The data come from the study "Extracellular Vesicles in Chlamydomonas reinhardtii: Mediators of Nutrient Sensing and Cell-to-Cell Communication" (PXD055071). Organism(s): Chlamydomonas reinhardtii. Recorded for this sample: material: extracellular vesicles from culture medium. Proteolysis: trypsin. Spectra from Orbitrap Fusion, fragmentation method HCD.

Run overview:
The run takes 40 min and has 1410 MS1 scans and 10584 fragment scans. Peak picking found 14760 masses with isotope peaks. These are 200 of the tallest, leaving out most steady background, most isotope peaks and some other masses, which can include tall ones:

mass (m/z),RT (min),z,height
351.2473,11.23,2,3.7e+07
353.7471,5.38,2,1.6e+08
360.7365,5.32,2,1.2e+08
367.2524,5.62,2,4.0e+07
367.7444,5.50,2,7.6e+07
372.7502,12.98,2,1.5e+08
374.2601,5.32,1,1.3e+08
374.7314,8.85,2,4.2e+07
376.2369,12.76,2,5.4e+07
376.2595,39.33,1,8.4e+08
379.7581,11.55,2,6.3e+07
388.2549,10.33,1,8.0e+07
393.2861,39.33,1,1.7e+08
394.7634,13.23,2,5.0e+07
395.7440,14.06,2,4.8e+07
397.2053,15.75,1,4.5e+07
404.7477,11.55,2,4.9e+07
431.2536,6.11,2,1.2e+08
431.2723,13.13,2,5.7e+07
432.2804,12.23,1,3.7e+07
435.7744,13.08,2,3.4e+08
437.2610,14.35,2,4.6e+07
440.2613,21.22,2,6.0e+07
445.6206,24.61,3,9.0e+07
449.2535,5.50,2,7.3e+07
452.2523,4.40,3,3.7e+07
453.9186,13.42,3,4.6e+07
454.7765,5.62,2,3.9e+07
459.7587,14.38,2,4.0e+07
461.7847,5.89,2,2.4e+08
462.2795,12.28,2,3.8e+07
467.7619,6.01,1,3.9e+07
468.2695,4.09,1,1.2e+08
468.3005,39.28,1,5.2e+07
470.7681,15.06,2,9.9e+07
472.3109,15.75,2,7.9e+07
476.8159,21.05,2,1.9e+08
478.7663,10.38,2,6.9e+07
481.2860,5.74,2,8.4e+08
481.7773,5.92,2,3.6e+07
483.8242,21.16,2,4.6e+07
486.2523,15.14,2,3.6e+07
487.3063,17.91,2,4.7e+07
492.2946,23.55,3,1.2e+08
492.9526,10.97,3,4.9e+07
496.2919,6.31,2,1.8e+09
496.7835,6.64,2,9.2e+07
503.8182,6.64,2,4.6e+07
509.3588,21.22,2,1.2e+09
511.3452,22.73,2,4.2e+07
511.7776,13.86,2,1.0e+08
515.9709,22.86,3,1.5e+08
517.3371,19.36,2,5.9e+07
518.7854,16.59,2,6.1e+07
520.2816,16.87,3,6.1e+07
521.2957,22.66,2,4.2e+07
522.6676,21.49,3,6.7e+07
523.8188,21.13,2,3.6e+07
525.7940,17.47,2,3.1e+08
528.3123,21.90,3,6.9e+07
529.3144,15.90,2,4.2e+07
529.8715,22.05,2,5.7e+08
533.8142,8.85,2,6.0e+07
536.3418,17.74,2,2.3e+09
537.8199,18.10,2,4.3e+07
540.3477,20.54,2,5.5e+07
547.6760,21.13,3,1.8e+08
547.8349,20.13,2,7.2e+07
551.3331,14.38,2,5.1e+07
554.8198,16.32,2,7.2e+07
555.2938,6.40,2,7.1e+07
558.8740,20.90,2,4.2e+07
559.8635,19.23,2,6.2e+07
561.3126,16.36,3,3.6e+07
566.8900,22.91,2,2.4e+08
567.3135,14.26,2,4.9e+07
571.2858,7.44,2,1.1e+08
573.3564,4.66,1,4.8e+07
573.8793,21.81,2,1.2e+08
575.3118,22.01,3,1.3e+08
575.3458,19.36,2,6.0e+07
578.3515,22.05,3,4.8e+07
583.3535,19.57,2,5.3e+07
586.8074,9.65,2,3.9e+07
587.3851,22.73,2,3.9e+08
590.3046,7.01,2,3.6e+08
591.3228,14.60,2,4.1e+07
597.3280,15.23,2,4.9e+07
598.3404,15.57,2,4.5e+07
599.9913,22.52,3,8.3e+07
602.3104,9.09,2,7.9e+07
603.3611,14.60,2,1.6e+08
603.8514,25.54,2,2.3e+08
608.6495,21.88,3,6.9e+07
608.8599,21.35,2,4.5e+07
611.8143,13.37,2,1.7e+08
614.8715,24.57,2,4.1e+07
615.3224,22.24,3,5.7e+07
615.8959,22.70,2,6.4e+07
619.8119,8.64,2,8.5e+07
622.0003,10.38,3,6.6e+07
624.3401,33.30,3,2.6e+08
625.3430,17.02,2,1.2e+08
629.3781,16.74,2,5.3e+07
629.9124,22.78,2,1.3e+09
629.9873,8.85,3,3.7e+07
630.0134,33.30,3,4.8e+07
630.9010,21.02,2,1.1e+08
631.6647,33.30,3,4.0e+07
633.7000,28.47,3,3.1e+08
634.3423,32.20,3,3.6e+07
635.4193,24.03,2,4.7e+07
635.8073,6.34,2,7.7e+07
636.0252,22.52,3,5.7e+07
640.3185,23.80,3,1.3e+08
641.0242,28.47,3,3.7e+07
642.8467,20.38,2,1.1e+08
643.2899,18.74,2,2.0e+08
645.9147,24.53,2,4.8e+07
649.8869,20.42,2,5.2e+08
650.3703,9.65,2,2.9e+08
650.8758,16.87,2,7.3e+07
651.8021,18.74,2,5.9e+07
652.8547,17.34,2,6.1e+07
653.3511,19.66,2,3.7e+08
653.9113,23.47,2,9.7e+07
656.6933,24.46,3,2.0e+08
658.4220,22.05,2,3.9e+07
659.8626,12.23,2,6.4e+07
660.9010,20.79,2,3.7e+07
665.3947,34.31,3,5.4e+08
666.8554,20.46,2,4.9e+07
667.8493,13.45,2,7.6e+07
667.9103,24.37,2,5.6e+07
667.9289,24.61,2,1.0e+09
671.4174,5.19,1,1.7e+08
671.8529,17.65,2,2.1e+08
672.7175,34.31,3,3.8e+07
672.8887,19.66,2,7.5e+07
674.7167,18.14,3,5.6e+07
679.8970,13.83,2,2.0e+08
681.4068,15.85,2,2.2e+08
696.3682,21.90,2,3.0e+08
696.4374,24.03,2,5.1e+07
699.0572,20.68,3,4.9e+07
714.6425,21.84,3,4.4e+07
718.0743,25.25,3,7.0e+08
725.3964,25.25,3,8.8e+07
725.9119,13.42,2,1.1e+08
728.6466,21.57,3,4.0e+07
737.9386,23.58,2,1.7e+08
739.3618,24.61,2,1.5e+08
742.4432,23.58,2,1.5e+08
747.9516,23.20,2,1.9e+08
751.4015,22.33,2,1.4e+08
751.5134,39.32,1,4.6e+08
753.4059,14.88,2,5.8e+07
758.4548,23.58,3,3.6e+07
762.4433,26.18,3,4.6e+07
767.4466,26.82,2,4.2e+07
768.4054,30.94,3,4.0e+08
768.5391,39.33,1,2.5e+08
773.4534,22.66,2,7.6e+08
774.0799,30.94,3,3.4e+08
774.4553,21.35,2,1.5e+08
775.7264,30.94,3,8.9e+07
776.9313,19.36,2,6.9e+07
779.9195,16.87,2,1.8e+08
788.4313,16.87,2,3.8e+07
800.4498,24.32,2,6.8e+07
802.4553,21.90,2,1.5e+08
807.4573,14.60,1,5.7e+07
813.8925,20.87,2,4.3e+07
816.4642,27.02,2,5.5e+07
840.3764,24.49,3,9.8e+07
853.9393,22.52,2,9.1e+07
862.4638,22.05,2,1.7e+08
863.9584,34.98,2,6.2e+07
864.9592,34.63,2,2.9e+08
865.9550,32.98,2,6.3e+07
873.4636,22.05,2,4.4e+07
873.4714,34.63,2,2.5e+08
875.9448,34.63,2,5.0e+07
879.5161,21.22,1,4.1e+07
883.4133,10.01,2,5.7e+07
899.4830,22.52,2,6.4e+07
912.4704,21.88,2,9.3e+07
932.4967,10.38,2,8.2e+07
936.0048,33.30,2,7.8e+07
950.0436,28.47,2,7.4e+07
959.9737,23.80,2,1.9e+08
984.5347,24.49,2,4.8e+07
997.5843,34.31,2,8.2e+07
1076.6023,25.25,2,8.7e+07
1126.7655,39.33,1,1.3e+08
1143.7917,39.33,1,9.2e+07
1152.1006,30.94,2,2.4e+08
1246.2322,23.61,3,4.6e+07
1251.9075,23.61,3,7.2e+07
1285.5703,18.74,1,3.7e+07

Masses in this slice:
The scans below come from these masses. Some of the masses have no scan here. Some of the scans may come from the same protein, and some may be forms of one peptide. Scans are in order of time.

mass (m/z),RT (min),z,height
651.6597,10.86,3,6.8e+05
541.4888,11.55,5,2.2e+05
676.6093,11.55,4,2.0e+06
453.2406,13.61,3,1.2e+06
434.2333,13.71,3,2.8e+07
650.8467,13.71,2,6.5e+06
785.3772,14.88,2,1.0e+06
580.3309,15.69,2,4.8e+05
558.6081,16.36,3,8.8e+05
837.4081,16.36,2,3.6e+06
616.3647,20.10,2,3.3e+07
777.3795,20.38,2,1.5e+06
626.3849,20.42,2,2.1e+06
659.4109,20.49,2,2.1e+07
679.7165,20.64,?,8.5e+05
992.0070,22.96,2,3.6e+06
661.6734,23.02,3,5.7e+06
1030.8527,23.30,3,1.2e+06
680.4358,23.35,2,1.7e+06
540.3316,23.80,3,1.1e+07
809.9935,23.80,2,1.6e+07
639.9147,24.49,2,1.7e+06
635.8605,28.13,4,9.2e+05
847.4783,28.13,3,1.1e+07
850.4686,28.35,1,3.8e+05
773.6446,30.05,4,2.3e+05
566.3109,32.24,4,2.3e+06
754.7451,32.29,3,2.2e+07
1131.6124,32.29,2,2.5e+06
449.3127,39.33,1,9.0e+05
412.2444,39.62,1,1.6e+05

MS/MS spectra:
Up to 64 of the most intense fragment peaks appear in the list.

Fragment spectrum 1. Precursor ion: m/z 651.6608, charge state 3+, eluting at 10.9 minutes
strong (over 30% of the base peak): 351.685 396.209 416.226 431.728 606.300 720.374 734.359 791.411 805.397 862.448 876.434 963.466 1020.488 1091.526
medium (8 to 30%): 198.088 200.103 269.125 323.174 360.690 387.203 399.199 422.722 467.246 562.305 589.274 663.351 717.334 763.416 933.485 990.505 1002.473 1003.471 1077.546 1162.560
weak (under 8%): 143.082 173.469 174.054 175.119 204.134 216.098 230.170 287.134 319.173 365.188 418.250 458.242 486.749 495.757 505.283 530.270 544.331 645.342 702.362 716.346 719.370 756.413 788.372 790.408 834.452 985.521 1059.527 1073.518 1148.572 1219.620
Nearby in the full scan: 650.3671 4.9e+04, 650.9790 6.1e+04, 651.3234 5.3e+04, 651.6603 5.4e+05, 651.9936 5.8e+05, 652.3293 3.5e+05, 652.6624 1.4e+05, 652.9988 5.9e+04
Interpreted peaks: 791.411: b7 | 720.374: b6 | 1020.488: y10 | 805.397: y7 | 416.226: y4 | 862.448: b8 | 734.359: y6 | 606.300: y5 | 876.434: y8 | 1091.526: y11 | 963.466: y9 | 589.274: y5-NH3 | 933.485: b9 | 763.416: a7 | 663.351: b5 | 717.334: y6-NH3 | 399.199: y4-NH3 | 200.103: y4-NH3^2+ | 990.505: b10 | 198.088: GTG-H2O internal | 1162.560: y12 | 1003.471: y10-H2O iso1 | 562.305: b4 | 1002.473: y10-H2O | 1077.546: b11 | 1059.527: b11-H2O | 702.362: b6-H2O | 230.170: cleaved tag | 1148.572: b12 | 505.283: b3 | 175.119: y1 | 1073.518: y11-H2O | 143.082: AA internal | 287.134: GTGA internal | 645.342: b5-H2O | 834.452: a8 | 216.098: GTG internal | 1219.620: b13 | 716.346: y6-H2O | 418.250: b2 | 788.372: y7-NH3 | 319.173: y3
Peptide: (tmt)-TSSGTGAAAGSAAQW(kyn)PSGR
Chance of being right: 90%
From: Fibrocystin-L (CHLRE_07g340450v5, A0A2K3DKH4)

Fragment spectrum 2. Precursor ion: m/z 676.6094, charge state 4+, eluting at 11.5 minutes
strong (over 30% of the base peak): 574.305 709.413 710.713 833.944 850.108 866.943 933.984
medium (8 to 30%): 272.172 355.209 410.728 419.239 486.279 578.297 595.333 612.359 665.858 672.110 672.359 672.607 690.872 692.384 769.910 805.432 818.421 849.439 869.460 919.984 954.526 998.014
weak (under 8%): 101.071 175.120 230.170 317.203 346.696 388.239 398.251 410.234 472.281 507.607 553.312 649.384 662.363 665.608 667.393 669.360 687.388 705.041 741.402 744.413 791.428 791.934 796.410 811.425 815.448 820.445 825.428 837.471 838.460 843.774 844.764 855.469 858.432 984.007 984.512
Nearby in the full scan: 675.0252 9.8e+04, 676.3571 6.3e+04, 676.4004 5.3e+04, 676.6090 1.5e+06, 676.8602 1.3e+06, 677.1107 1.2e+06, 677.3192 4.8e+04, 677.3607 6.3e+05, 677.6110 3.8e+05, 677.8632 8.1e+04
Interpreted peaks: 710.713: y22^3+ | 574.305: b4 | 709.413: y6 | 866.943: y18^2+ | 933.984: b19^2+ | 833.944: b17^2+ | 672.359: prec-NH3^4+ | 869.460: b18^2+ | 692.384: y6-NH3 | 355.209: y6^2+ | 486.279: b8^2+ | 769.910: b15^2+ | 672.607: prec-NH3^4+ iso1 | 998.014: b20^2+ | 612.359: y5 | 805.432: b16^2+ | 578.297: y18^3+ | 672.110: prec-H2O^4+ | 419.239: y7^2+ | 410.728: y7-NH3^2+ | 595.333: y5-NH3 | 690.872: b13^2+ | 818.421: y17^2+ | 272.172: y2 | 954.526: b8-NH3 | 820.445: y7-NH3 | 230.170: cleaved tag | 825.428: b17-NH3^2+ | 744.413: b6 | 346.696: y6-NH3^2+ | 811.425: b24^3+ | 687.388: b5 | 858.432: y18-NH3^2+ | 662.363: b12^2+ | 410.234: y7-H2O^2+ | 741.402: b14^2+ | 837.471: y7 | 843.774: b25^3+ | 101.071: immonium Q | 796.410: y25^3+ | 398.251: LGAR internal | 175.120: y1 | 815.448: b7 | 317.203: b1 | 388.239: b2
Peptide: (tmt)-SAADLGARPPSAGTGAGAEQPPSRPR
Chance of being right: 99%
From: Fibrocystin-L (CHLRE_07g340450v5, A0A2K3DKH4)

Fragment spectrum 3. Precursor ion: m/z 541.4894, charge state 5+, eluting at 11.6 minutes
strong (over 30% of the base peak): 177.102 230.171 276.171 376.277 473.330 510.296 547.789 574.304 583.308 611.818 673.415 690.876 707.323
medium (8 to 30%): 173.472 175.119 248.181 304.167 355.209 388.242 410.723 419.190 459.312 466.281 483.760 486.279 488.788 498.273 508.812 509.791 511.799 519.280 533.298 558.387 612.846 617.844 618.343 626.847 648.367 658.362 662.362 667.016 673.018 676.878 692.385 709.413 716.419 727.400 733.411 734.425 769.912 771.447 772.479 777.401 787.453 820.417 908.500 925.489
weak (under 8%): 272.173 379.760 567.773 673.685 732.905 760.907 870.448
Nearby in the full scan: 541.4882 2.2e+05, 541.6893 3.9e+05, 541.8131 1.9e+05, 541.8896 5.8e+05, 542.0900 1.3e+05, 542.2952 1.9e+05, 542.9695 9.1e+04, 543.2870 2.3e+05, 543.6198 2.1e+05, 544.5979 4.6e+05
The same neutral mass as scan 2, at another charge and at about the same time. Recurring here: that scan's b8^2+, b12^2+, b13^2+, b15^2+, y1, y2, y6 and y6^2+.
Interpreted peaks: 574.304: b4 | 547.789: y10^2+ | 611.818: y12^2+ | 690.876: b13^2+ | 230.171: cleaved tag | 583.308: y11^2+ | 662.362: b12^2+ | 175.119: y1 | 626.847: b11^2+ | 692.385: y6-NH3 | 709.413: y6 | 355.209: y6^2+ | 769.912: b15^2+ | 519.280: y9^2+ | 483.760: y8^2+ | 673.018: y21^3+ | 486.279: b8^2+ | 618.343: b11-H2O^2+ iso1 | 388.242: b2 | 617.844: b11-H2O^2+ | 410.723: y7-NH3^2+ | 760.907: b15-H2O^2+ | 272.173: y2
Peptide: (tmt)-SAADLGARPPSAGTGAGAEQPPSRPR
Chance of being right: 99%
From: Fibrocystin-L (CHLRE_07g340450v5, A0A2K3DKH4)

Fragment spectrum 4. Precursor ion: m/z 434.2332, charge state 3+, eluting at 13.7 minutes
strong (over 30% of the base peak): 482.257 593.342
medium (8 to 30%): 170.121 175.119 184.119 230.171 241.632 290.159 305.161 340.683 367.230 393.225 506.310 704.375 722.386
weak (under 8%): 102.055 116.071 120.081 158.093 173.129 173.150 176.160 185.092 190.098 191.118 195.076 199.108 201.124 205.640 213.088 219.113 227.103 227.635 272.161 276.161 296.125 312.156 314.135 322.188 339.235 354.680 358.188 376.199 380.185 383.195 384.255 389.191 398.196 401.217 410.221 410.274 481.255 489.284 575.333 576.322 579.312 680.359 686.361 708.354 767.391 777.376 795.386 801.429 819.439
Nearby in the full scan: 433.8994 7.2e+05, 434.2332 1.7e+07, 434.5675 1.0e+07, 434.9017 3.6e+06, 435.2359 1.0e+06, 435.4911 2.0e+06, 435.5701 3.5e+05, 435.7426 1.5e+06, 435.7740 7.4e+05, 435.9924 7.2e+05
Interpreted peaks: 482.257: b2 | 593.342: y5 | 393.225: y3 | 367.230: b1 | 241.632: b2^2+ | 506.310: y4 | 175.119: y1 | 722.386: y6 | 230.171: cleaved tag | 704.375: y6-H2O | 184.119: b1^2+ | 305.161: y2-NH3 | 290.159: b3^2+ | 199.108: PE-CO internal | 227.103: PE internal | 322.188: y2 | 339.235: a1 | 354.680: b4^2+ | 376.199: y3-NH3 | 819.439: y7 | 389.191: b5-H2O^2+ | 173.129: SL-CO internal | 120.081: immonium F | 158.093: y1-NH3 | 314.135: PES internal | 481.255: b7-H2O^2+ | 401.217: y7-H2O^2+ | 579.312: b3 | 201.124: SL internal | 191.118: AF-CO internal | 272.161: SLA internal | 398.196: b5^2+ | 708.354: b4 | 777.376: b5-H2O | 219.113: AF internal | 296.125: PES-H2O internal | 410.221: y7^2+ | 795.386: b5 | 575.333: y5-H2O | 680.359: a4 | 185.092: DP-CO internal | 576.322: y5-NH3 | 213.088: DP internal | 102.055: immonium E | 767.391: a5 | 489.284: y4-NH3 | 801.429: y7-H2O
Peptide: (tmt)-HDPESLAFR
Chance of being right: 99%
From: Fibrocystin-L (CHLRE_07g340450v5, A0A2K3DKH4)

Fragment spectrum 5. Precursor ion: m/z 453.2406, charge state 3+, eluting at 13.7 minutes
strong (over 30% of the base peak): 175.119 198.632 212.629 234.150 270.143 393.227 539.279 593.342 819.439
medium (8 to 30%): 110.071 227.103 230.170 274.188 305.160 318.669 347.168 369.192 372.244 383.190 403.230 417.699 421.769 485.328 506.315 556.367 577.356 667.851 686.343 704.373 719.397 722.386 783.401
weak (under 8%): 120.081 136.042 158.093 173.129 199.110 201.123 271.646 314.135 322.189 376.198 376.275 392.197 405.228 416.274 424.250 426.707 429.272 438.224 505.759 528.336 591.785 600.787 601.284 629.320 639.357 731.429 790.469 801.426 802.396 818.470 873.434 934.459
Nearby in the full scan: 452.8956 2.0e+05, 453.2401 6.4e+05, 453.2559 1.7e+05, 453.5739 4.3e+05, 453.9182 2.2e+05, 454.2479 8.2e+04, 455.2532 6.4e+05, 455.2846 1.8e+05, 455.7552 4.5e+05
Relative to scan 4, this peptide measures about 57.02 Da heavier. Recurring here: that scan's y1, y2, y3, y4, y5, y6 and y7. Shifted by that mass, divided by the ion's charge: that scan's b1 to 424.250, b1^2+ to 212.629, b2 to 539.279, b2^2+ to 270.143, b3^2+ to 318.669.
Interpreted peaks: 212.629: b1^2+ | 539.279: b2 | 593.342: y5 | 270.143: b2^2+ | 819.439: y7 | 175.119: y1 | 393.227: y3 | 506.315: y4 | 722.386: y6 | 230.170: cleaved tag | 110.071: immonium H | 383.190: b4^2+ | 704.373: y6-H2O | 318.669: b3^2+ | 417.699: b5-H2O^2+ | 227.103: PE internal | 305.160: y2-NH3 | 158.093: y1-NH3 | 426.707: b5^2+ | 120.081: immonium F | 199.110: PE-CO internal | 376.198: y3-NH3 | 322.189: y2 | 173.129: SL-CO internal | 424.250: b1 | 201.123: SL internal | 314.135: PES internal | 801.426: y7-H2O | 934.459: y8
Peptide: (tmt)-H(cam)DPESLAFR
Chance of being right: 90%
From: Fibrocystin-L (CHLRE_07g340450v5, A0A2K3DKH4)

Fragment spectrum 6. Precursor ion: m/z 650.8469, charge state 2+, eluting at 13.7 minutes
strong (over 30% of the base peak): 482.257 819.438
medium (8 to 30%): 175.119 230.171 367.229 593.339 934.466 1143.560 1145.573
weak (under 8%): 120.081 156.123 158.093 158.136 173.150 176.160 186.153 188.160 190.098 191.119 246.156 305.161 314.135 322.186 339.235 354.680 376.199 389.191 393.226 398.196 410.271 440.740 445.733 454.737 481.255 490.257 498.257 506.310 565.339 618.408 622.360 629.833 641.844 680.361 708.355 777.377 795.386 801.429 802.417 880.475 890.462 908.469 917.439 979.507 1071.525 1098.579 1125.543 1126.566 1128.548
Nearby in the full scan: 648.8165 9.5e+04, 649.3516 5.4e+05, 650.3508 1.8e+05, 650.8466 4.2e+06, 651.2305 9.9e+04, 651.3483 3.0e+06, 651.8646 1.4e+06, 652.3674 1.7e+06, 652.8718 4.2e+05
Same neutral mass as scan 4, in a different charge state and at about the same time. Shared peaks include scan 4's b5, b5^2+, y1, y2, y3, y4, y5 and y7.
Interpreted peaks: 819.438: y7 | 482.257: b2 | 230.171: cleaved tag | 593.339: y5 | 175.119: y1 | 934.466: y8 | 367.229: b1 | 979.507: b7 | 398.196: b5^2+ | 795.386: b5 | 305.161: y2-NH3 | 708.355: b4 | 1126.566: b8 | 641.844: prec-H2O^2+ | 908.469: b6 | 339.235: a1 | 389.191: b5-H2O^2+ | 445.733: b6-H2O^2+ | 802.417: y7-NH3 | 777.377: b5-H2O | 120.081: immonium F | 481.255: b7-H2O^2+ | 376.199: y3-NH3 | 801.429: y7-H2O | 158.093: y1-NH3 | 454.737: b6^2+ | 880.475: a6 | 490.257: b7^2+ | 1098.579: a8 | 917.439: y8-NH3 | 393.226: y3 | 890.462: b6-H2O | 354.680: b4^2+ | 322.186: y2 | 506.310: y4 | 314.135: PES internal | 498.257: PESLA internal | 680.361: a4
Peptide: (tmt)-HDPESLAFR
Chance of being right: 99%
From: Fibrocystin-L (CHLRE_07g340450v5, A0A2K3DKH4)

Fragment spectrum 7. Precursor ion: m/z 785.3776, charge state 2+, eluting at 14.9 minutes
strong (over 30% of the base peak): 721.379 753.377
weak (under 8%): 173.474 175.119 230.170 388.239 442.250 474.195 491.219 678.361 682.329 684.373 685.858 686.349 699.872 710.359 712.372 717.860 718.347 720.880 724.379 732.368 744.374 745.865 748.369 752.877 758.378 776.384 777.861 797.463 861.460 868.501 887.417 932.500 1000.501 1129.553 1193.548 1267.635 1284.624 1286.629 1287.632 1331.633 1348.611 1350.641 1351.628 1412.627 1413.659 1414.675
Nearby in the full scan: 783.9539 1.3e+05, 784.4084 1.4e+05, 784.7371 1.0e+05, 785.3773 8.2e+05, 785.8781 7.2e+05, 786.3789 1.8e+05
Interpreted peaks: 753.377: prec-CH4SO^2+ | 175.119: y1 | 230.170: cleaved tag | 684.373: b4-CH4SO | 868.501: b6-CH4SO | 1129.553: y10-CH4SO | 797.463: b5-CH4SO | 1331.633: b10-CH4SO | 1000.501: y9-CH4SO | 758.378: y7-CH4SO | 442.250: b2-CH4SO | 932.500: b6 | 748.369: b4 | 1193.548: y10 | 887.417: y8-CH4SO | 861.460: b5 | 491.219: y4 | 474.195: y4-NH3
Peptide: (tmt)-M(ox)ELELAM(ox)NSDR
Chance of being right: 90%
From: Fibrocystin-L (CHLRE_07g340450v5, A0A2K3DKH4)

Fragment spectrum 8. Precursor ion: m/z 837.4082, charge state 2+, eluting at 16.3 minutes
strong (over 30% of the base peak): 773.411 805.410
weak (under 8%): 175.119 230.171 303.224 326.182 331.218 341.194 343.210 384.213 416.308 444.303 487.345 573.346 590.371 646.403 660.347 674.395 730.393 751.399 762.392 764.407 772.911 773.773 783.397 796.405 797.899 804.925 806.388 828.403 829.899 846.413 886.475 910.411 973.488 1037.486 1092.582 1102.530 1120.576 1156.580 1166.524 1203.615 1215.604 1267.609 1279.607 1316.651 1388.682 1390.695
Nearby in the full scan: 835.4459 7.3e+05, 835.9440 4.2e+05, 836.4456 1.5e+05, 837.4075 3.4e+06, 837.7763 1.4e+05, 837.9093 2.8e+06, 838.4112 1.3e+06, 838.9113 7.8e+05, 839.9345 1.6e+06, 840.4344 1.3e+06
Interpreted peaks: 805.410: prec-CH4SO^2+ | 326.182: y3-NH3 | 573.346: b3 | 331.218: b1 | 230.171: cleaved tag | 444.303: b2 | 660.347: y6-CH4SO | 886.475: b6-CH4SO | 175.119: y1 | 343.210: y3 | 1267.609: b9-CH4SO | 674.395: b4 | 1120.576: b8-CH4SO | 646.403: a4 | 1166.524: y10-CH4SO | 303.224: a1 | 828.403: prec-H2O^2+ | 416.308: a2 | 1279.607: y11-CH4SO
Peptide: (tmt)-TLETM(ox)ESFM(ox)PAR
Chance of being right: 90%
From: Fibrocystin-L (CHLRE_07g340450v5, A0A2K3DKH4)

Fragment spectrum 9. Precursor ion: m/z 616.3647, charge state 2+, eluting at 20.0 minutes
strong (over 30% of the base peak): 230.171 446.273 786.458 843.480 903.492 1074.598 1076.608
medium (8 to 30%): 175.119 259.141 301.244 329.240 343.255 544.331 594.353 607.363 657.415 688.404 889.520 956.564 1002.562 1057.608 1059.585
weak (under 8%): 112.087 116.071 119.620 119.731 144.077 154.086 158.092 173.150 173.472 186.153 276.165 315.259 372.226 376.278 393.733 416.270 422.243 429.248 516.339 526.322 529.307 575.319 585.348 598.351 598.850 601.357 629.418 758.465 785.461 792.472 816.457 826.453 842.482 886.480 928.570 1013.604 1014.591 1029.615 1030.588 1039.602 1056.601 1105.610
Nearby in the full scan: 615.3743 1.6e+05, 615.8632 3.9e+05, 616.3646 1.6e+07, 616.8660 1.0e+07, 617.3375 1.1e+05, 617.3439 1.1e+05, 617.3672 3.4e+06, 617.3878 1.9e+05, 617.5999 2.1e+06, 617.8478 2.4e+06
Interpreted peaks: 903.492: y8 | 843.480: b6 | 230.171: cleaved tag | 786.458: b5 | 446.273: y4 | 956.564: b7 | 175.119: y1 | 329.240: b1 | 607.363: prec-H2O^2+ | 657.415: b4 | 544.331: b3 | 301.244: a1 | 259.141: y2-NH3 | 1057.608: b8 | 688.404: y6 | 416.270: b2 | 816.457: y7 | 928.570: a7 | 758.465: a5 | 158.092: y1-NH3 | 575.319: y5 | 629.418: a4 | 276.165: y2 | 1039.602: b8-H2O | 516.339: a3 | 429.248: y4-NH3 | 372.226: y3-NH3 | 112.087: immonium R-NH3 | 526.322: b3-H2O | 1029.615: a8 | 826.453: b6-NH3
Peptide: (tmt)-VSQLEGLTR
Chance of being right: 99%
From: Fibrocystin-L (CHLRE_07g340450v5, A0A2K3DKH4)

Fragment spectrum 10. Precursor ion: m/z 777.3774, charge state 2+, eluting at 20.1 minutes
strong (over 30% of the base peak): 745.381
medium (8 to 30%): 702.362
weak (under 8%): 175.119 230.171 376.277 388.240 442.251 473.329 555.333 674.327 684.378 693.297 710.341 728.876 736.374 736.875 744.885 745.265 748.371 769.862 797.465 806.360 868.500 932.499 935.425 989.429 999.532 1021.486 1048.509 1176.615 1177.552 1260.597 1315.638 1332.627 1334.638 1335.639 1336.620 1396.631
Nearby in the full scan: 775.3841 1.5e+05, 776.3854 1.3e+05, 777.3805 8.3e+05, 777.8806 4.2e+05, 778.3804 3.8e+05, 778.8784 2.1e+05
Against scan 7, this peptide measures about 16.00 Da lighter. The peaks in common include that scan's b4, b6 and y1. Shifted by that mass: that scan's y10 to 1177.552.
Interpreted peaks: 745.381: prec-CH4SO^2+ | 175.119: y1 | 230.171: cleaved tag | 868.500: b6-CH4SO | 1048.509: y9 | 1177.552: y10 | 1315.638: b10-CH4SO | 684.378: b4-CH4SO | 797.465: b5-CH4SO | 935.425: y8 | 932.499: b6 | 748.371: b4 | 442.251: b2-CH4SO | 999.532: b7-CH4SO | 693.297: y6 | 555.333: b3-CH4SO
Peptide: (tmt)-M(ox)ELELAMNSDR
Chance of being right: 90%
From: Fibrocystin-L (CHLRE_07g340450v5, A0A2K3DKH4)

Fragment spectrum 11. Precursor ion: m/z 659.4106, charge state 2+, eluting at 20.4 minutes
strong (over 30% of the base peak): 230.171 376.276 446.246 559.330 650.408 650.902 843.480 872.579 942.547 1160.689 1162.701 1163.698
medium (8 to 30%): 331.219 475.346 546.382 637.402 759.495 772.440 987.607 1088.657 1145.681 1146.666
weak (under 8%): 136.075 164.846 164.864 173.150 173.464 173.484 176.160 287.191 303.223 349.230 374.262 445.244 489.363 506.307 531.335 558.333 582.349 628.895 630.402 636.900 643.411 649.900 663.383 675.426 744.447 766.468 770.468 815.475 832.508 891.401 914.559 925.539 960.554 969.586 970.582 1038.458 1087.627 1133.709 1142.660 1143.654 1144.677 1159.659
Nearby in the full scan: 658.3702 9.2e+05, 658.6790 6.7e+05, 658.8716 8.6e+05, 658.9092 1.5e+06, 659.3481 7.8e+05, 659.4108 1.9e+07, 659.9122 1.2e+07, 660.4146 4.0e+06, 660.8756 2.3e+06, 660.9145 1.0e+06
Interpreted peaks: 446.246: b2 | 376.276: y1 | 872.579: y6 | 650.902: prec-NH3^2+ | 230.171: cleaved tag | 843.480: b6 | 559.330: b3 | 650.408: prec-H2O^2+ | 942.547: b7 | 772.440: b5 | 759.495: y5 | 987.607: y7 | 546.382: y3 | 475.346: y2 | 331.219: b1 | 303.223: a1 | 914.559: a7 | 531.335: a3 | 744.447: a5 | 970.582: y7-NH3 | 969.586: y7-H2O
Peptide: (tmt)-TDLVNAVK(tmt)
Chance of being right: 99%
From: Fibrocystin-L (CHLRE_07g340450v5, A0A2K3DKH4)

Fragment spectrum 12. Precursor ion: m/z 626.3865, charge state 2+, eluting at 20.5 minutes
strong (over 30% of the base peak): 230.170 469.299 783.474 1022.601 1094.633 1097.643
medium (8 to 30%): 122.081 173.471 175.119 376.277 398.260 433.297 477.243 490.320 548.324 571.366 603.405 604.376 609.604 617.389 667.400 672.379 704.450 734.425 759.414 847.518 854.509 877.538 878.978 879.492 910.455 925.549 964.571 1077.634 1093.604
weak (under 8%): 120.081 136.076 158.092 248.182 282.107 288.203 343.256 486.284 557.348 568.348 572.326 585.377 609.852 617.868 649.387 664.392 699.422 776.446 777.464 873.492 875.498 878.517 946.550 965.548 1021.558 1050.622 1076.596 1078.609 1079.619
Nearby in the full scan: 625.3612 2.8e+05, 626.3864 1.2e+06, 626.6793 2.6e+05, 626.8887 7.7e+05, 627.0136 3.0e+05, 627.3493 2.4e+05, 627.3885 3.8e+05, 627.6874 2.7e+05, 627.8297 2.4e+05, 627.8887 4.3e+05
Interpreted peaks: 230.170: cleaved tag | 783.474: y7 | 469.299: b3 | 667.400: b5 | 175.119: y1 | 398.260: b2 | 854.509: y8 | 964.571: b8 | 925.549: y9 | 877.538: b7 | 617.389: prec-H2O^2+ | 617.868: prec-NH3^2+ | 568.348: y5-NH3 | 158.092: y1-NH3 | 649.387: b5-H2O | 946.550: b8-H2O | 288.203: y2 | 585.377: y5
Peptide: (tmt)-PAAPTPLSLR
Chance of being right: 99%
From: Fibrocystin-L (CHLRE_07g340450v5, A0A2K3DKH4)

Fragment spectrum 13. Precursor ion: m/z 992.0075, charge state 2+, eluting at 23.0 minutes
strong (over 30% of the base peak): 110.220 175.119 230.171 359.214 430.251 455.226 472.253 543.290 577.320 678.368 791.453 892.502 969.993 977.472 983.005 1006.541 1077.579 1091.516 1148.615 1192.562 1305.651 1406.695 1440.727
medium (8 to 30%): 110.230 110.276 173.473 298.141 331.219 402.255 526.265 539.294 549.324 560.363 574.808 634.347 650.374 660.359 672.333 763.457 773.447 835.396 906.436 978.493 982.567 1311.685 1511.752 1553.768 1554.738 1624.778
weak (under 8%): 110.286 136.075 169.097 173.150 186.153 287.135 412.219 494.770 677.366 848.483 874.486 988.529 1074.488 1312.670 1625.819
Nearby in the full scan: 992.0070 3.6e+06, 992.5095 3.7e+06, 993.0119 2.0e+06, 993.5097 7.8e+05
Interpreted peaks: 1192.562: y11 | 543.290: y5 | 678.368: b4 | 359.214: b1 | 430.251: b2 | 983.005: prec-H2O^2+ | 577.320: b3 | 1406.695: y13 | 791.453: b5 | 1148.615: b9 | 230.171: cleaved tag | 1305.651: y12 | 175.119: y1 | 472.253: y4 | 1077.579: b8 | 455.226: y4-NH3 | 1091.516: y10 | 1440.727: b11 | 892.502: b6 | 1006.541: b7 | 977.472: y9 | 331.219: a1 | 906.436: y8 | 1553.768: y14 | 835.396: y7 | 549.324: a3 | 402.255: a2 | 1311.685: b10 | 773.447: b5-H2O | 660.359: b4-H2O | 1511.752: b12 | 526.265: y5-NH3 | 763.457: a5 | 672.333: y6 | 650.374: a4 | 298.141: EAP internal | 136.075: immonium Y | 169.097: AP internal | 287.135: y2-NH3 | 988.529: b7-H2O | 874.486: b6-H2O | 1074.488: y10-NH3
Peptide: (tmt)-EAFTITNAAYEAPAER
Chance of being right: 99%
From: Fibrocystin-L (CHLRE_07g340450v5, A0A2K3DKH4)

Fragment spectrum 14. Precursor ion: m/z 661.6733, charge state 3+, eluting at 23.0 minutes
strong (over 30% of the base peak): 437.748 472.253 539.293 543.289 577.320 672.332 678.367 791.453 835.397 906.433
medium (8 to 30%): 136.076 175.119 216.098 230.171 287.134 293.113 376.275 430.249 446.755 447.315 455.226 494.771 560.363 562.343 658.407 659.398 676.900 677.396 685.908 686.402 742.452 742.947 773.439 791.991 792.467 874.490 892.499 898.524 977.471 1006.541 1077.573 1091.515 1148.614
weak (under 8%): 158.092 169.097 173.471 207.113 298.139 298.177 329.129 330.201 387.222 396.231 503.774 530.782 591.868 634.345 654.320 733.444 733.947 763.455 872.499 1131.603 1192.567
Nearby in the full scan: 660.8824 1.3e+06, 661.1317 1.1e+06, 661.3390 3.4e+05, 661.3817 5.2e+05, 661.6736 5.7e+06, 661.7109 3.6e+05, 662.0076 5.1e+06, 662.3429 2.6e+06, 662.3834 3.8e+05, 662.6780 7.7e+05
The same neutral mass as scan 13, at another charge and at about the same time. Shared peaks include scan 13's y4, y5, y6, y7, y8, y9, y10 and y11.
Interpreted peaks: 835.397: y7 | 678.367: b4 | 906.433: y8 | 543.289: y5 | 672.332: y6 | 791.453: b5 | 472.253: y4 | 577.320: b3 | 892.499: b6 | 874.490: b6-H2O | 136.076: immonium Y | 977.471: y9 | 1091.515: y10 | 175.119: y1 | 455.226: y4-NH3 | 1148.614: b9 | 216.098: TN internal | 773.439: b5-H2O | 1006.541: b7 | 1077.573: b8 | 430.249: b2 | 293.113: YE internal | 287.134: y2-NH3 | 230.171: cleaved tag | 1192.567: y11 | 763.455: a5 | 169.097: AP internal | 654.320: y6-H2O | 158.092: y1-NH3 | 298.139: EAP internal
Peptide: (tmt)-EAFTITNAAYEAPAER
Chance of being right: 99%
From: Fibrocystin-L (CHLRE_07g340450v5, A0A2K3DKH4)

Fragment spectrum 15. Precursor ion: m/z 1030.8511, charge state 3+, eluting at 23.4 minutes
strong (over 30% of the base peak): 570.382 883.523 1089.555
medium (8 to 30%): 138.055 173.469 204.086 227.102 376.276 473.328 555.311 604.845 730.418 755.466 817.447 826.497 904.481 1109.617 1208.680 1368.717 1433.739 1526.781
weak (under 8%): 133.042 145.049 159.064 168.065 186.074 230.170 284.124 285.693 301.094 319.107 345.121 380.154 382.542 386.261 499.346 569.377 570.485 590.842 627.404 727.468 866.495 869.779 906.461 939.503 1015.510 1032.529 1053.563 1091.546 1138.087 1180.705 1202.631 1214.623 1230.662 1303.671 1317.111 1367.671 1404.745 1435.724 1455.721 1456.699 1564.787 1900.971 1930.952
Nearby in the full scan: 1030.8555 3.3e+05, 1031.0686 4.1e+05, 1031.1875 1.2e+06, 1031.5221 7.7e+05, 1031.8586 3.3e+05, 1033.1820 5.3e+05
Interpreted peaks: 570.382: b4 | 883.523: b8 | 1089.555: y8 | 826.497: b7 | 376.276: y1 | 755.466: b6 | 1109.617: b10 | 1208.680: b11 | 904.481: y6 | 817.447: y5 | 473.328: y2 | 730.418: y4 | 1368.717: b12 | 1526.781: b14 | 227.102: PE internal | 499.346: b3 | 230.170: cleaved tag | 284.124: GPE internal | 727.468: a6 | 285.693: y3^2+ | 1032.529: y7 | 1202.631: y9 | 627.404: b5 | 1303.671: y10 | 1015.510: y7-NH3 | 386.261: b2 | 1404.745: y11 | 133.042: immonium C(cam) | 345.121: SC(cam)P internal | 319.107: C(cam)SA internal | 866.495: b8-NH3 | 1564.787: y12
Peptide: (tmt)-GVLAGQAGPEVC(cam)SAC(cam)TTLGQSSC(cam)PPK(tmt)
Chance of being right: 99%
From: Fibrocystin-L (CHLRE_07g340450v5, A0A2K3DKH4)

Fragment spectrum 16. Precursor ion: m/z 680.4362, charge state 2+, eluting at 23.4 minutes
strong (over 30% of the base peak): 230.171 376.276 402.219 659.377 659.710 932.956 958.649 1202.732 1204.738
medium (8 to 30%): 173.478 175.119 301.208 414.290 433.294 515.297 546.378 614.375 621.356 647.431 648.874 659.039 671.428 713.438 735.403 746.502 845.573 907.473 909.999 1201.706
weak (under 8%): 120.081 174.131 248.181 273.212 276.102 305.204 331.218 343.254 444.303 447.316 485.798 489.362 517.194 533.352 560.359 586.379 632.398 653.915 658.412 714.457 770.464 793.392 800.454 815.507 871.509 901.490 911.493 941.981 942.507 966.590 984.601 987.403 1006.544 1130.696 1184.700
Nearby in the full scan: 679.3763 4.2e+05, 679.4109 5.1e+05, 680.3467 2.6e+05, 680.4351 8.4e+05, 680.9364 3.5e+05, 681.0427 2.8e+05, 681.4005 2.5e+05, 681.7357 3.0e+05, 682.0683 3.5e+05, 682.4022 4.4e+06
Interpreted peaks: 402.219: b2 | 958.649: y7 | 230.171: cleaved tag | 376.276: y1 | 647.431: y4 | 746.502: y5 | 614.375: b4 | 515.297: b3 | 713.438: b5 | 671.428: prec-H2O^2+ | 845.573: y6 | 871.509: b7 | 984.601: b8 | 489.362: y2 | 586.379: a4 | 966.590: b8-H2O | 770.464: b6
Peptide: (tmt)-GN(deam)LVVGTIK(tmt)
Chance of being right: 98%
From: Fibrocystin-L (CHLRE_07g340450v5, A0A2K3DKH4)

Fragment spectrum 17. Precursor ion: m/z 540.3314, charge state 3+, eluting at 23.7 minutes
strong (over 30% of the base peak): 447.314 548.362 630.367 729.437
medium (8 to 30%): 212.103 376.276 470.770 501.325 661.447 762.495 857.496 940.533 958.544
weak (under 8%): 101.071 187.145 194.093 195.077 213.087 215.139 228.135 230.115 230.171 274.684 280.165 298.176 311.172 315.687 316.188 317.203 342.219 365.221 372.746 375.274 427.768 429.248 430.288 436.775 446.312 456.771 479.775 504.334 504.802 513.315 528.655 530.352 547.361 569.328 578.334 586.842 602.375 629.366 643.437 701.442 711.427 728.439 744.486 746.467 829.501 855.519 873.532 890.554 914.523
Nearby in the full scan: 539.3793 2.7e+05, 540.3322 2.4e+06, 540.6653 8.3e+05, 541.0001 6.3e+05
Interpreted peaks: 548.362: y3 | 630.367: b4 | 729.437: b5 | 447.314: y2 | 376.276: y1 | 762.495: y5 | 661.447: y4 | 857.496: b6 | 940.533: b7-H2O | 501.325: b3 | 212.103: QT-H2O internal | 958.544: b7 | 187.145: TI-CO internal | 230.171: cleaved tag | 430.288: b2 | 228.135: VQ internal | 701.442: a5 | 602.375: a4 | 215.139: TI internal | 101.071: immonium Q | 316.188: TIT internal | 530.352: y3-H2O | 711.427: b5-H2O | 230.115: QT internal | 586.842: y9-NH3^2+ | 744.486: y5-H2O | 829.501: a6 | 873.532: y6-NH3 | 317.203: b1 | 890.554: y6 | 298.176: TIT-H2O internal | 436.775: y6-H2O^2+ | 274.684: y3^2+ | 372.746: y5-H2O^2+ | 643.437: y4-H2O
Peptide: (tmt)-SLAEVQTITAK(tmt)
Chance of being right: 99%
From: Fibrocystin-L (CHLRE_07g340450v5, A0A2K3DKH4)

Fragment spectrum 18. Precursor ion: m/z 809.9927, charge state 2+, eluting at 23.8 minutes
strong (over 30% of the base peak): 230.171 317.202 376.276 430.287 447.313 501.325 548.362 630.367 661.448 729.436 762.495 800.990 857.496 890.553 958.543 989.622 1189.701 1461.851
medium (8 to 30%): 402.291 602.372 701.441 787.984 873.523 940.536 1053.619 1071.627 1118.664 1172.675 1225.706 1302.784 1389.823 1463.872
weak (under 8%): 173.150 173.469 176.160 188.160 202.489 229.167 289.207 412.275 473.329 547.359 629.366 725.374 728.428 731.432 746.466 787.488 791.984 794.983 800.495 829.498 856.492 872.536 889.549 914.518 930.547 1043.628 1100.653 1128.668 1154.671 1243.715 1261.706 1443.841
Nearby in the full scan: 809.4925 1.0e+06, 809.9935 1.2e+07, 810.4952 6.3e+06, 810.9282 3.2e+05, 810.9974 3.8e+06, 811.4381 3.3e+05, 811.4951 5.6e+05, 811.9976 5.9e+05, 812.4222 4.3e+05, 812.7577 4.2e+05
Same neutral mass as scan 17, in a different charge state and at about the same time. The peaks in common include that scan's b6, b7, y1, y2, y3, y4, y5 and y6.
Interpreted peaks: 630.367: b4 | 729.436: b5 | 548.362: y3 | 890.553: y6 | 800.990: prec-H2O^2+ | 230.171: cleaved tag | 857.496: b6 | 376.276: y1 | 762.495: y5 | 989.622: y7 | 958.543: b7 | 501.325: b3 | 430.287: b2 | 317.202: b1 | 447.313: y2 | 1189.701: y9 | 661.448: y4 | 1118.664: y8 | 1071.627: b8 | 1172.675: b9 | 1053.619: b8-H2O | 1302.784: y10 | 602.372: a4 | 402.291: a2 | 940.536: b7-H2O | 701.441: a5 | 1225.706: b10-H2O | 873.523: y6-NH3 | 289.207: a1 | 1243.715: b10 | 829.498: a6 | 473.329: a3 | 872.536: y6-H2O | 1154.671: b9-H2O | 1043.628: a8 | 930.547: a7 | 412.275: b2-H2O | 1100.653: y8-H2O
Peptide: (tmt)-SLAEVQTITAK(tmt)
Chance of being right: 99%
From: Fibrocystin-L (CHLRE_07g340450v5, A0A2K3DKH4)

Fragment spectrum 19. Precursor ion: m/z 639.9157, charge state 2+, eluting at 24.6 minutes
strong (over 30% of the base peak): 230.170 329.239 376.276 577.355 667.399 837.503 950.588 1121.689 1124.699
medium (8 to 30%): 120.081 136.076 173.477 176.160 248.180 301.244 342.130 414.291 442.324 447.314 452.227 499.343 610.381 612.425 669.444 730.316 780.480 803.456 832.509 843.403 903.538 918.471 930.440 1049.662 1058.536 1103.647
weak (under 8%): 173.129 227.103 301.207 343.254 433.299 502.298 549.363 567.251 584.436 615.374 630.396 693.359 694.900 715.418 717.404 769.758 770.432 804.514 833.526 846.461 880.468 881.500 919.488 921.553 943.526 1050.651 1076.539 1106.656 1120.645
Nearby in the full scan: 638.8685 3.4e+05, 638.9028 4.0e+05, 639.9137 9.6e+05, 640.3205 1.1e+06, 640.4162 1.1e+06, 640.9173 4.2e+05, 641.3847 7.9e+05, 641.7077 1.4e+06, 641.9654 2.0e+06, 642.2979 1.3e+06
Interpreted peaks: 950.588: y7 | 230.170: cleaved tag | 837.503: y6 | 329.239: b1 | 376.276: y1 | 667.399: y4 | 301.244: a1 | 442.324: b2 | 447.314: y2 | 612.425: b4 | 499.343: b3 | 832.509: b6 | 136.076: immonium Y | 610.381: y3 | 903.538: b7 | 780.480: y5 | 669.444: b5 | 584.436: a4 | 804.514: a6
Peptide: (tmt)-VIGLGYAK(tmt)
Chance of being right: 99%
From: Fibrocystin-L (CHLRE_07g340450v5, A0A2K3DKH4)

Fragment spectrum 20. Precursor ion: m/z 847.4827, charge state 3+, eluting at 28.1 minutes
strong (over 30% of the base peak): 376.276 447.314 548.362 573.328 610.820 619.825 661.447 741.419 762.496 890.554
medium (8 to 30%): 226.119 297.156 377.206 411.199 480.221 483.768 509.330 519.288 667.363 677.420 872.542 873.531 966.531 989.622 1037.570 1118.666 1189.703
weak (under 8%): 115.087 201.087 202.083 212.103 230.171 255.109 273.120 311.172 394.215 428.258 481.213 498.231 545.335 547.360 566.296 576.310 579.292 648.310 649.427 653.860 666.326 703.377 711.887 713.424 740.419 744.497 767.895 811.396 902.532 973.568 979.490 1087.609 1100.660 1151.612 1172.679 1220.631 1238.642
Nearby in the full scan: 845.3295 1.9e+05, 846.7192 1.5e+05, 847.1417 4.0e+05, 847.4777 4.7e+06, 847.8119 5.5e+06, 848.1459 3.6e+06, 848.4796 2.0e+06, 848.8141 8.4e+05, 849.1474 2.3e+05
Relative to scan 17, this peptide measures about 921.45 Da heavier. Shared peaks include scan 17's y1, y2, y3, y4, y5 and y6. Moved by the same mass: scan 17's b1 to 1238.642 (b10 here).
Interpreted peaks: 741.419: b5 | 548.362: y3 | 573.328: b3 | 762.496: y5 | 890.554: y6 | 376.276: y1 | 661.447: y4 | 447.314: y2 | 966.531: b7 | 677.420: b5-CH4SO | 989.622: y7 | 226.119: PQ internal | 1189.703: y9 | 1037.570: b8 | 1118.666: y8 | 873.531: y6-NH3 | 411.199: PQAN internal | 509.330: b3-CH4SO | 377.206: b1 | 297.156: APQ internal | 872.542: y6-H2O | 230.171: cleaved tag | 498.231: PQANS internal | 1151.612: b9 | 902.532: b7-CH4SO | 545.335: a3 | 713.424: a5 | 579.292: PAPQAN internal | 201.087: AE internal | 973.568: b8-CH4SO | 1238.642: b10 | 255.109: ANS-H2O internal | 1220.631: b10-H2O | 1100.660: y8-H2O | 1087.609: b9-CH4SO | 202.083: NS internal | 273.120: ANS internal | 1172.679: y9-NH3
Peptide: (tmt)-M(ox)PVPAPQANSLAEVQTITAK(tmt)
Chance of being right: 90%
From: Fibrocystin-L (CHLRE_07g340450v5, A0A2K3DKH4)

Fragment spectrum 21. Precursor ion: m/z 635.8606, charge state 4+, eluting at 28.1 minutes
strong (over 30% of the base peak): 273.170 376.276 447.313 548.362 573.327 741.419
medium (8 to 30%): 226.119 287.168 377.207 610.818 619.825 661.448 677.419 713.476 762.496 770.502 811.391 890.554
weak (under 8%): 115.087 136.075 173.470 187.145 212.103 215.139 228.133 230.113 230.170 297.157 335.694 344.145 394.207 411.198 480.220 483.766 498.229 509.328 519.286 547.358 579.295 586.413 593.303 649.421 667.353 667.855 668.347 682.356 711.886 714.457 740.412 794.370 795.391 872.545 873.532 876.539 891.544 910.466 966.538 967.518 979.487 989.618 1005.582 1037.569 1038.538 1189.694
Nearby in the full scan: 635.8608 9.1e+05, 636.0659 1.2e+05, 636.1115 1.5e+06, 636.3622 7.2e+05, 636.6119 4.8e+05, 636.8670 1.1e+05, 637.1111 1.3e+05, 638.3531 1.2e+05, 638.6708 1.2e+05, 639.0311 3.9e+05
Same neutral mass as scan 20, in a different charge state and at about the same time. The peaks in common include scan 20's y1, y2, y3, y4, y5, y6, y7 and y9.
Interpreted peaks: 548.362: y3 | 741.419: b5 | 447.313: y2 | 573.327: b3 | 376.276: y1 | 762.496: y5 | 677.419: b5-CH4SO | 661.448: y4 | 226.119: PQ internal | 377.207: b1 | 890.554: y6 | 509.328: b3-CH4SO | 966.538: b7 | 297.157: APQ internal | 187.145: TI-CO internal | 212.103: QT-H2O internal | 1037.569: b8 | 872.545: y6-H2O | 230.170: cleaved tag | 411.198: PQAN internal | 989.618: y7 | 498.229: PQANS internal | 873.532: y6-NH3 | 394.207: PAPQ internal | 215.139: TI internal | 1189.694: y9 | 228.133: VQ internal | 230.113: QT internal
Peptide: (tmt)-M(ox)PVPAPQANSLAEVQTITAK(tmt)
Chance of being right: 99%
From: Fibrocystin-L (CHLRE_07g340450v5, A0A2K3DKH4)

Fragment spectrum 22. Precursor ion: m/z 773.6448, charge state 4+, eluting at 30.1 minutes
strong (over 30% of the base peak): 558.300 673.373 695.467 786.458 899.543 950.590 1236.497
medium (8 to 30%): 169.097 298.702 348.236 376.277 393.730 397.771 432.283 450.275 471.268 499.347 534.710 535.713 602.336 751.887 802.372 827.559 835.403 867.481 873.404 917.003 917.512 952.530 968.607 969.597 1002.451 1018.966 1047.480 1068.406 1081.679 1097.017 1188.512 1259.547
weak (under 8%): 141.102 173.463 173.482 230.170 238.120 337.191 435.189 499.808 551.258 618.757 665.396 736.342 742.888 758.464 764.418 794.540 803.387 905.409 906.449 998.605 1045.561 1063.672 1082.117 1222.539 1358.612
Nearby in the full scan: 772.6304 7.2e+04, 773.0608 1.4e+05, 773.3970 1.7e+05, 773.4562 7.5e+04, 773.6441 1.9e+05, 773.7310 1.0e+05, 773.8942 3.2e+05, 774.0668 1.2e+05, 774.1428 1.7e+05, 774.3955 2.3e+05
Interpreted peaks: 786.458: b6 | 673.373: b5 | 899.543: b7 | 558.300: y6 | 1047.480: y23^2+ | 802.372: y8 | 873.404: y9 | 1097.017: y24^2+ | 471.268: y5 | 1259.547: y13 | 602.336: b4 | 917.512: b18^2+ iso1 | 1188.512: y12 | 1018.966: y22^2+ | 952.530: b19^2+ | 867.481: b17^2+ | 917.003: b18^2+ | 169.097: PA internal | 1002.451: y10 | 1358.612: y14 | 1045.561: b21^2+ | 998.605: b8 | 230.170: cleaved tag | 141.102: PA-CO internal | 758.464: a6 | 905.409: y19^2+
Peptide: (tmt)-SDVAALIVGGGLAGGHEVAGEEAEDSPAAGR
Chance of being right: 99%
From: Fibrocystin-L (CHLRE_07g340450v5, A0A2K3DKH4)

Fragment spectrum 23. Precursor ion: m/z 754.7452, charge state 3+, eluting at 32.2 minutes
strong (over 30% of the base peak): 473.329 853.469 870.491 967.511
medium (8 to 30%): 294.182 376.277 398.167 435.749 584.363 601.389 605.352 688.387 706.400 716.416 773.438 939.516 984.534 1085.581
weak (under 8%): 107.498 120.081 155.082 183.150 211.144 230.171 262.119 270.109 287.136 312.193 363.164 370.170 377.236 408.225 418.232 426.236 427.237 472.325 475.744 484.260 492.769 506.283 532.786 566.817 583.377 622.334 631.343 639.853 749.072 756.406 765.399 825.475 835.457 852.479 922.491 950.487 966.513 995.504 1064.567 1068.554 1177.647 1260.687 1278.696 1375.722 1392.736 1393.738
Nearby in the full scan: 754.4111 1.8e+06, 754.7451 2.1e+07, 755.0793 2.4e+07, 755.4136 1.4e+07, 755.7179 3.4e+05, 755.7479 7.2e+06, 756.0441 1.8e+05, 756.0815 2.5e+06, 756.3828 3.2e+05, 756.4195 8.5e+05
Interpreted peaks: 967.511: b6 | 473.329: y2 | 870.491: y6 | 853.469: b5 | 435.749: y6^2+ | 706.400: b4 | 601.389: y3 | 605.352: b3 | 294.182: PLT-H2O internal | 773.438: y5 | 984.534: y7 | 584.363: y3-NH3 | 1085.581: y8 | 716.416: y4 | 398.167: PGDQ internal | 939.516: a6 | 688.387: b4-H2O | 376.277: y1 | 120.081: immonium F | 262.119: FN internal | 506.283: b2 | 183.150: PL-CO internal | 270.109: PGD internal | 1177.647: b8 | 835.457: b5-H2O | 230.171: cleaved tag | 583.377: y3-H2O | 852.479: y6-H2O | 312.193: PLT internal | 427.237: y6-NH3^2+ | 484.260: y7-NH3^2+ | 749.072: prec-NH3^3+ | 1278.696: b9 | 639.853: y10-NH3^2+ | 825.475: a5 | 211.144: PL internal | 1393.738: b10 iso1 | 1260.687: b9-H2O | 1392.736: b10 | 426.236: NPLT internal | 950.487: b6-NH3 | 1064.567: b7 | 756.406: y5-NH3 | 1375.722: b10-NH3 | 370.170: TNPG internal | 377.236: b1 | 155.082: PG internal | 492.769: y7^2+ | 1068.554: y8-NH3
Peptide: (tmt)-FEVTFNPLTNPGDQPK(tmt)
Chance of being right: 99%
From: Fibrocystin-L (CHLRE_07g340450v5, A0A2K3DKH4)

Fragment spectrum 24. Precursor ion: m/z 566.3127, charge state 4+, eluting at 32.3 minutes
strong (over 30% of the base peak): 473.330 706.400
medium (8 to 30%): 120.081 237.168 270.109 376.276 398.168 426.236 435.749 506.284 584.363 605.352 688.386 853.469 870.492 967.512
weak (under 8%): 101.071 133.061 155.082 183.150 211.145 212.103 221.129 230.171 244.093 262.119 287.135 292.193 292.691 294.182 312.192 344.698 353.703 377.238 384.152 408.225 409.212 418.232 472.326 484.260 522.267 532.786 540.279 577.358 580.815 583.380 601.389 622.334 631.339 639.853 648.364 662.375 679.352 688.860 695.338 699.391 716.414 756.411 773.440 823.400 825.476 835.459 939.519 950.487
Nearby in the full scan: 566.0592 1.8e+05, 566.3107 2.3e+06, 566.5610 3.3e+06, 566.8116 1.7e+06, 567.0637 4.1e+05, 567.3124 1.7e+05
The same neutral mass as scan 23, at another charge and at about the same time. The peaks in common include scan 23's b6, y1, y2, y3, y4, y5, y6 and y6^2+.
Interpreted peaks: 473.330: y2 | 706.400: b4 | 967.512: b6 | 120.081: immonium F | 605.352: b3 | 688.386: b4-H2O | 376.276: y1 | 237.168: y2^2+ | 853.469: b5 | 270.109: PGD internal | 506.284: b2 | 870.492: y6 | 584.363: y3-NH3 | 435.749: y6^2+ | 398.168: PGDQ internal | 426.236: NPLT internal | 294.182: PLT-H2O internal | 262.119: FN internal | 648.364: y10^2+ | 601.389: y3 | 183.150: PL-CO internal | 835.459: b5-H2O | 230.171: cleaved tag | 639.853: y10-NH3^2+ | 716.414: y4 | 211.145: PL internal | 312.192: PLT internal | 825.476: a5 | 773.440: y5 | 484.260: y7-NH3^2+ | 155.082: PG internal | 577.358: a3 | 939.519: a6 | 950.487: b6-NH3 | 583.380: y3-H2O | 101.071: immonium Q | 384.152: NPGD internal | 244.093: DQ internal | 699.391: y4-NH3 | 756.411: y5-NH3 | 377.238: b1 | 212.103: NP internal
Peptide: (tmt)-FEVTFNPLTNPGDQPK(tmt)
Chance of being right: 99%
From: Fibrocystin-L (CHLRE_07g340450v5, A0A2K3DKH4)

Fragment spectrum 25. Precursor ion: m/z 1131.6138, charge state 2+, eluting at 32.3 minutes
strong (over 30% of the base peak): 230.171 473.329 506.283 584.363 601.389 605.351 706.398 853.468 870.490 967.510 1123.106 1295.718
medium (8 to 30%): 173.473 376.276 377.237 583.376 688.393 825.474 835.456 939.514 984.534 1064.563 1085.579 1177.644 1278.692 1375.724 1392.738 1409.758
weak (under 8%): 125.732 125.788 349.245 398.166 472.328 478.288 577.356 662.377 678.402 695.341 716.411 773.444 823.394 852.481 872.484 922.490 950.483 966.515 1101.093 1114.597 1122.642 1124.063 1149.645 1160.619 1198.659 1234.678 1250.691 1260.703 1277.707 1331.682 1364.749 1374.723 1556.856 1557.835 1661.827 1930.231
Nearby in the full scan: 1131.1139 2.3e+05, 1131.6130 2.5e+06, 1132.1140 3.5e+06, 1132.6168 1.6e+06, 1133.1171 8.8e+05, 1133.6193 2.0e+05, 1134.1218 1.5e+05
The same neutral mass as scan 23, in a different charge state and at about the same time. Shared peaks include that scan's y1, y2, y3, y4, y5, y6, y7 and y8.
Interpreted peaks: 870.490: y6 | 967.510: b6 | 473.329: y2 | 601.389: y3 | 506.283: b2 | 605.351: b3 | 706.398: b4 | 853.468: b5 | 1123.106: prec-NH3^2+ | 1295.718: y10 | 584.363: y3-NH3 | 230.171: cleaved tag | 984.534: y7 | 1392.738: b10 | 1278.692: b9 | 1085.579: y8 | 1177.644: b8 | 939.514: a6 | 583.376: y3-H2O | 825.474: a5 | 376.276: y1 | 377.237: b1 | 1409.758: y11 | 835.456: b5-H2O | 1375.724: b10-NH3 | 688.393: b4-H2O | 1064.563: b7 | 1374.723: b10-H2O | 577.356: a3 | 716.411: y4 | 852.481: y6-H2O | 773.444: y5 | 478.288: a2 | 1661.827: b13 | 1149.645: a8 | 349.245: a1 | 398.166: PGDQ internal | 1160.619: b8-NH3 | 678.402: a4 | 1198.659: y9 | 1277.707: y10-H2O | 1364.749: a10 | 950.483: b6-NH3 | 966.515: y7-H2O
Peptide: (tmt)-FEVTFNPLTNPGDQPK(tmt)
Chance of being right: 99%
From: Fibrocystin-L (CHLRE_07g340450v5, A0A2K3DKH4)

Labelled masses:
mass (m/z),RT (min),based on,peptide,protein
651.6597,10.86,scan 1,(tmt)-TSSGTGAAAGSAAQW(kyn)PSGR,Fibrocystin-L (A0A2K3DKH4)
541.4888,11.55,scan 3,(tmt)-SAADLGARPPSAGTGAGAEQPPSRPR,Fibrocystin-L (A0A2K3DKH4)
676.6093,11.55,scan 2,(tmt)-SAADLGARPPSAGTGAGAEQPPSRPR,Fibrocystin-L (A0A2K3DKH4)
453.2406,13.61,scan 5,(tmt)-H(cam)DPESLAFR,Fibrocystin-L (A0A2K3DKH4)
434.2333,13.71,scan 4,(tmt)-HDPESLAFR,Fibrocystin-L (A0A2K3DKH4)
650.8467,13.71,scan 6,(tmt)-HDPESLAFR,Fibrocystin-L (A0A2K3DKH4)
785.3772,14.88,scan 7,(tmt)-M(ox)ELELAM(ox)NSDR,Fibrocystin-L (A0A2K3DKH4)
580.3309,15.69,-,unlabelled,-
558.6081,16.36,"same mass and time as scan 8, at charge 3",(tmt)-TLETM(ox)ESFM(ox)PAR,Fibrocystin-L (A0A2K3DKH4)
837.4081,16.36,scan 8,(tmt)-TLETM(ox)ESFM(ox)PAR,Fibrocystin-L (A0A2K3DKH4)
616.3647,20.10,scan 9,(tmt)-VSQLEGLTR,Fibrocystin-L (A0A2K3DKH4)
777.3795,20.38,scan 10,(tmt)-M(ox)ELELAMNSDR,Fibrocystin-L (A0A2K3DKH4)
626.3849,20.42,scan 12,(tmt)-PAAPTPLSLR,Fibrocystin-L (A0A2K3DKH4)
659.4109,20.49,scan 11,(tmt)-TDLVNAVK(tmt),Fibrocystin-L (A0A2K3DKH4)
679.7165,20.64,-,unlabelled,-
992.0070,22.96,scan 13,(tmt)-EAFTITNAAYEAPAER,Fibrocystin-L (A0A2K3DKH4)
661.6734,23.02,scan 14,(tmt)-EAFTITNAAYEAPAER,Fibrocystin-L (A0A2K3DKH4)
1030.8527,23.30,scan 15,(tmt)-GVLAGQAGPEVC(cam)SAC(cam)TTLGQSSC(cam)PPK(tmt),Fibrocystin-L (A0A2K3DKH4)
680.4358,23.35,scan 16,(tmt)-GN(deam)LVVGTIK(tmt),Fibrocystin-L (A0A2K3DKH4)
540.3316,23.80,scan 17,(tmt)-SLAEVQTITAK(tmt),Fibrocystin-L (A0A2K3DKH4)
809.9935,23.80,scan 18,(tmt)-SLAEVQTITAK(tmt),Fibrocystin-L (A0A2K3DKH4)
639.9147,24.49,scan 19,(tmt)-VIGLGYAK(tmt),Fibrocystin-L (A0A2K3DKH4)
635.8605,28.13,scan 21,(tmt)-M(ox)PVPAPQANSLAEVQTITAK(tmt),Fibrocystin-L (A0A2K3DKH4)
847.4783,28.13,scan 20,(tmt)-M(ox)PVPAPQANSLAEVQTITAK(tmt),Fibrocystin-L (A0A2K3DKH4)
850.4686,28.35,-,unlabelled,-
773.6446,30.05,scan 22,(tmt)-SDVAALIVGGGLAGGHEVAGEEAEDSPAAGR,Fibrocystin-L (A0A2K3DKH4)
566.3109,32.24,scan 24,(tmt)-FEVTFNPLTNPGDQPK(tmt),Fibrocystin-L (A0A2K3DKH4)
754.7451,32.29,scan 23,(tmt)-FEVTFNPLTNPGDQPK(tmt),Fibrocystin-L (A0A2K3DKH4)
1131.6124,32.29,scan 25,(tmt)-FEVTFNPLTNPGDQPK(tmt),Fibrocystin-L (A0A2K3DKH4)
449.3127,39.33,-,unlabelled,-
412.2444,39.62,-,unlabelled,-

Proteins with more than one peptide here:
- Scans 1, 2, 3, 4, 5, 6, 7, 8, 9, 10, 11, 12, 13, 14, 15, 16, 17, 18, 19, 20, 21, 22, 23, 24 and 25: 16 peptides of Fibrocystin-L (CHLRE_07g340450v5, A0A2K3DKH4). These scans cover residues 481-500, 600-610, 836-851, 998-1005, 2181-2190, 2834-2852, 3009-3017, 3540-3548, 3687-3712, 4203-4210, 4477-4492, 4688-4696, 4794-4805, 4847-4872 and 4902-4932 of its 4952 residues.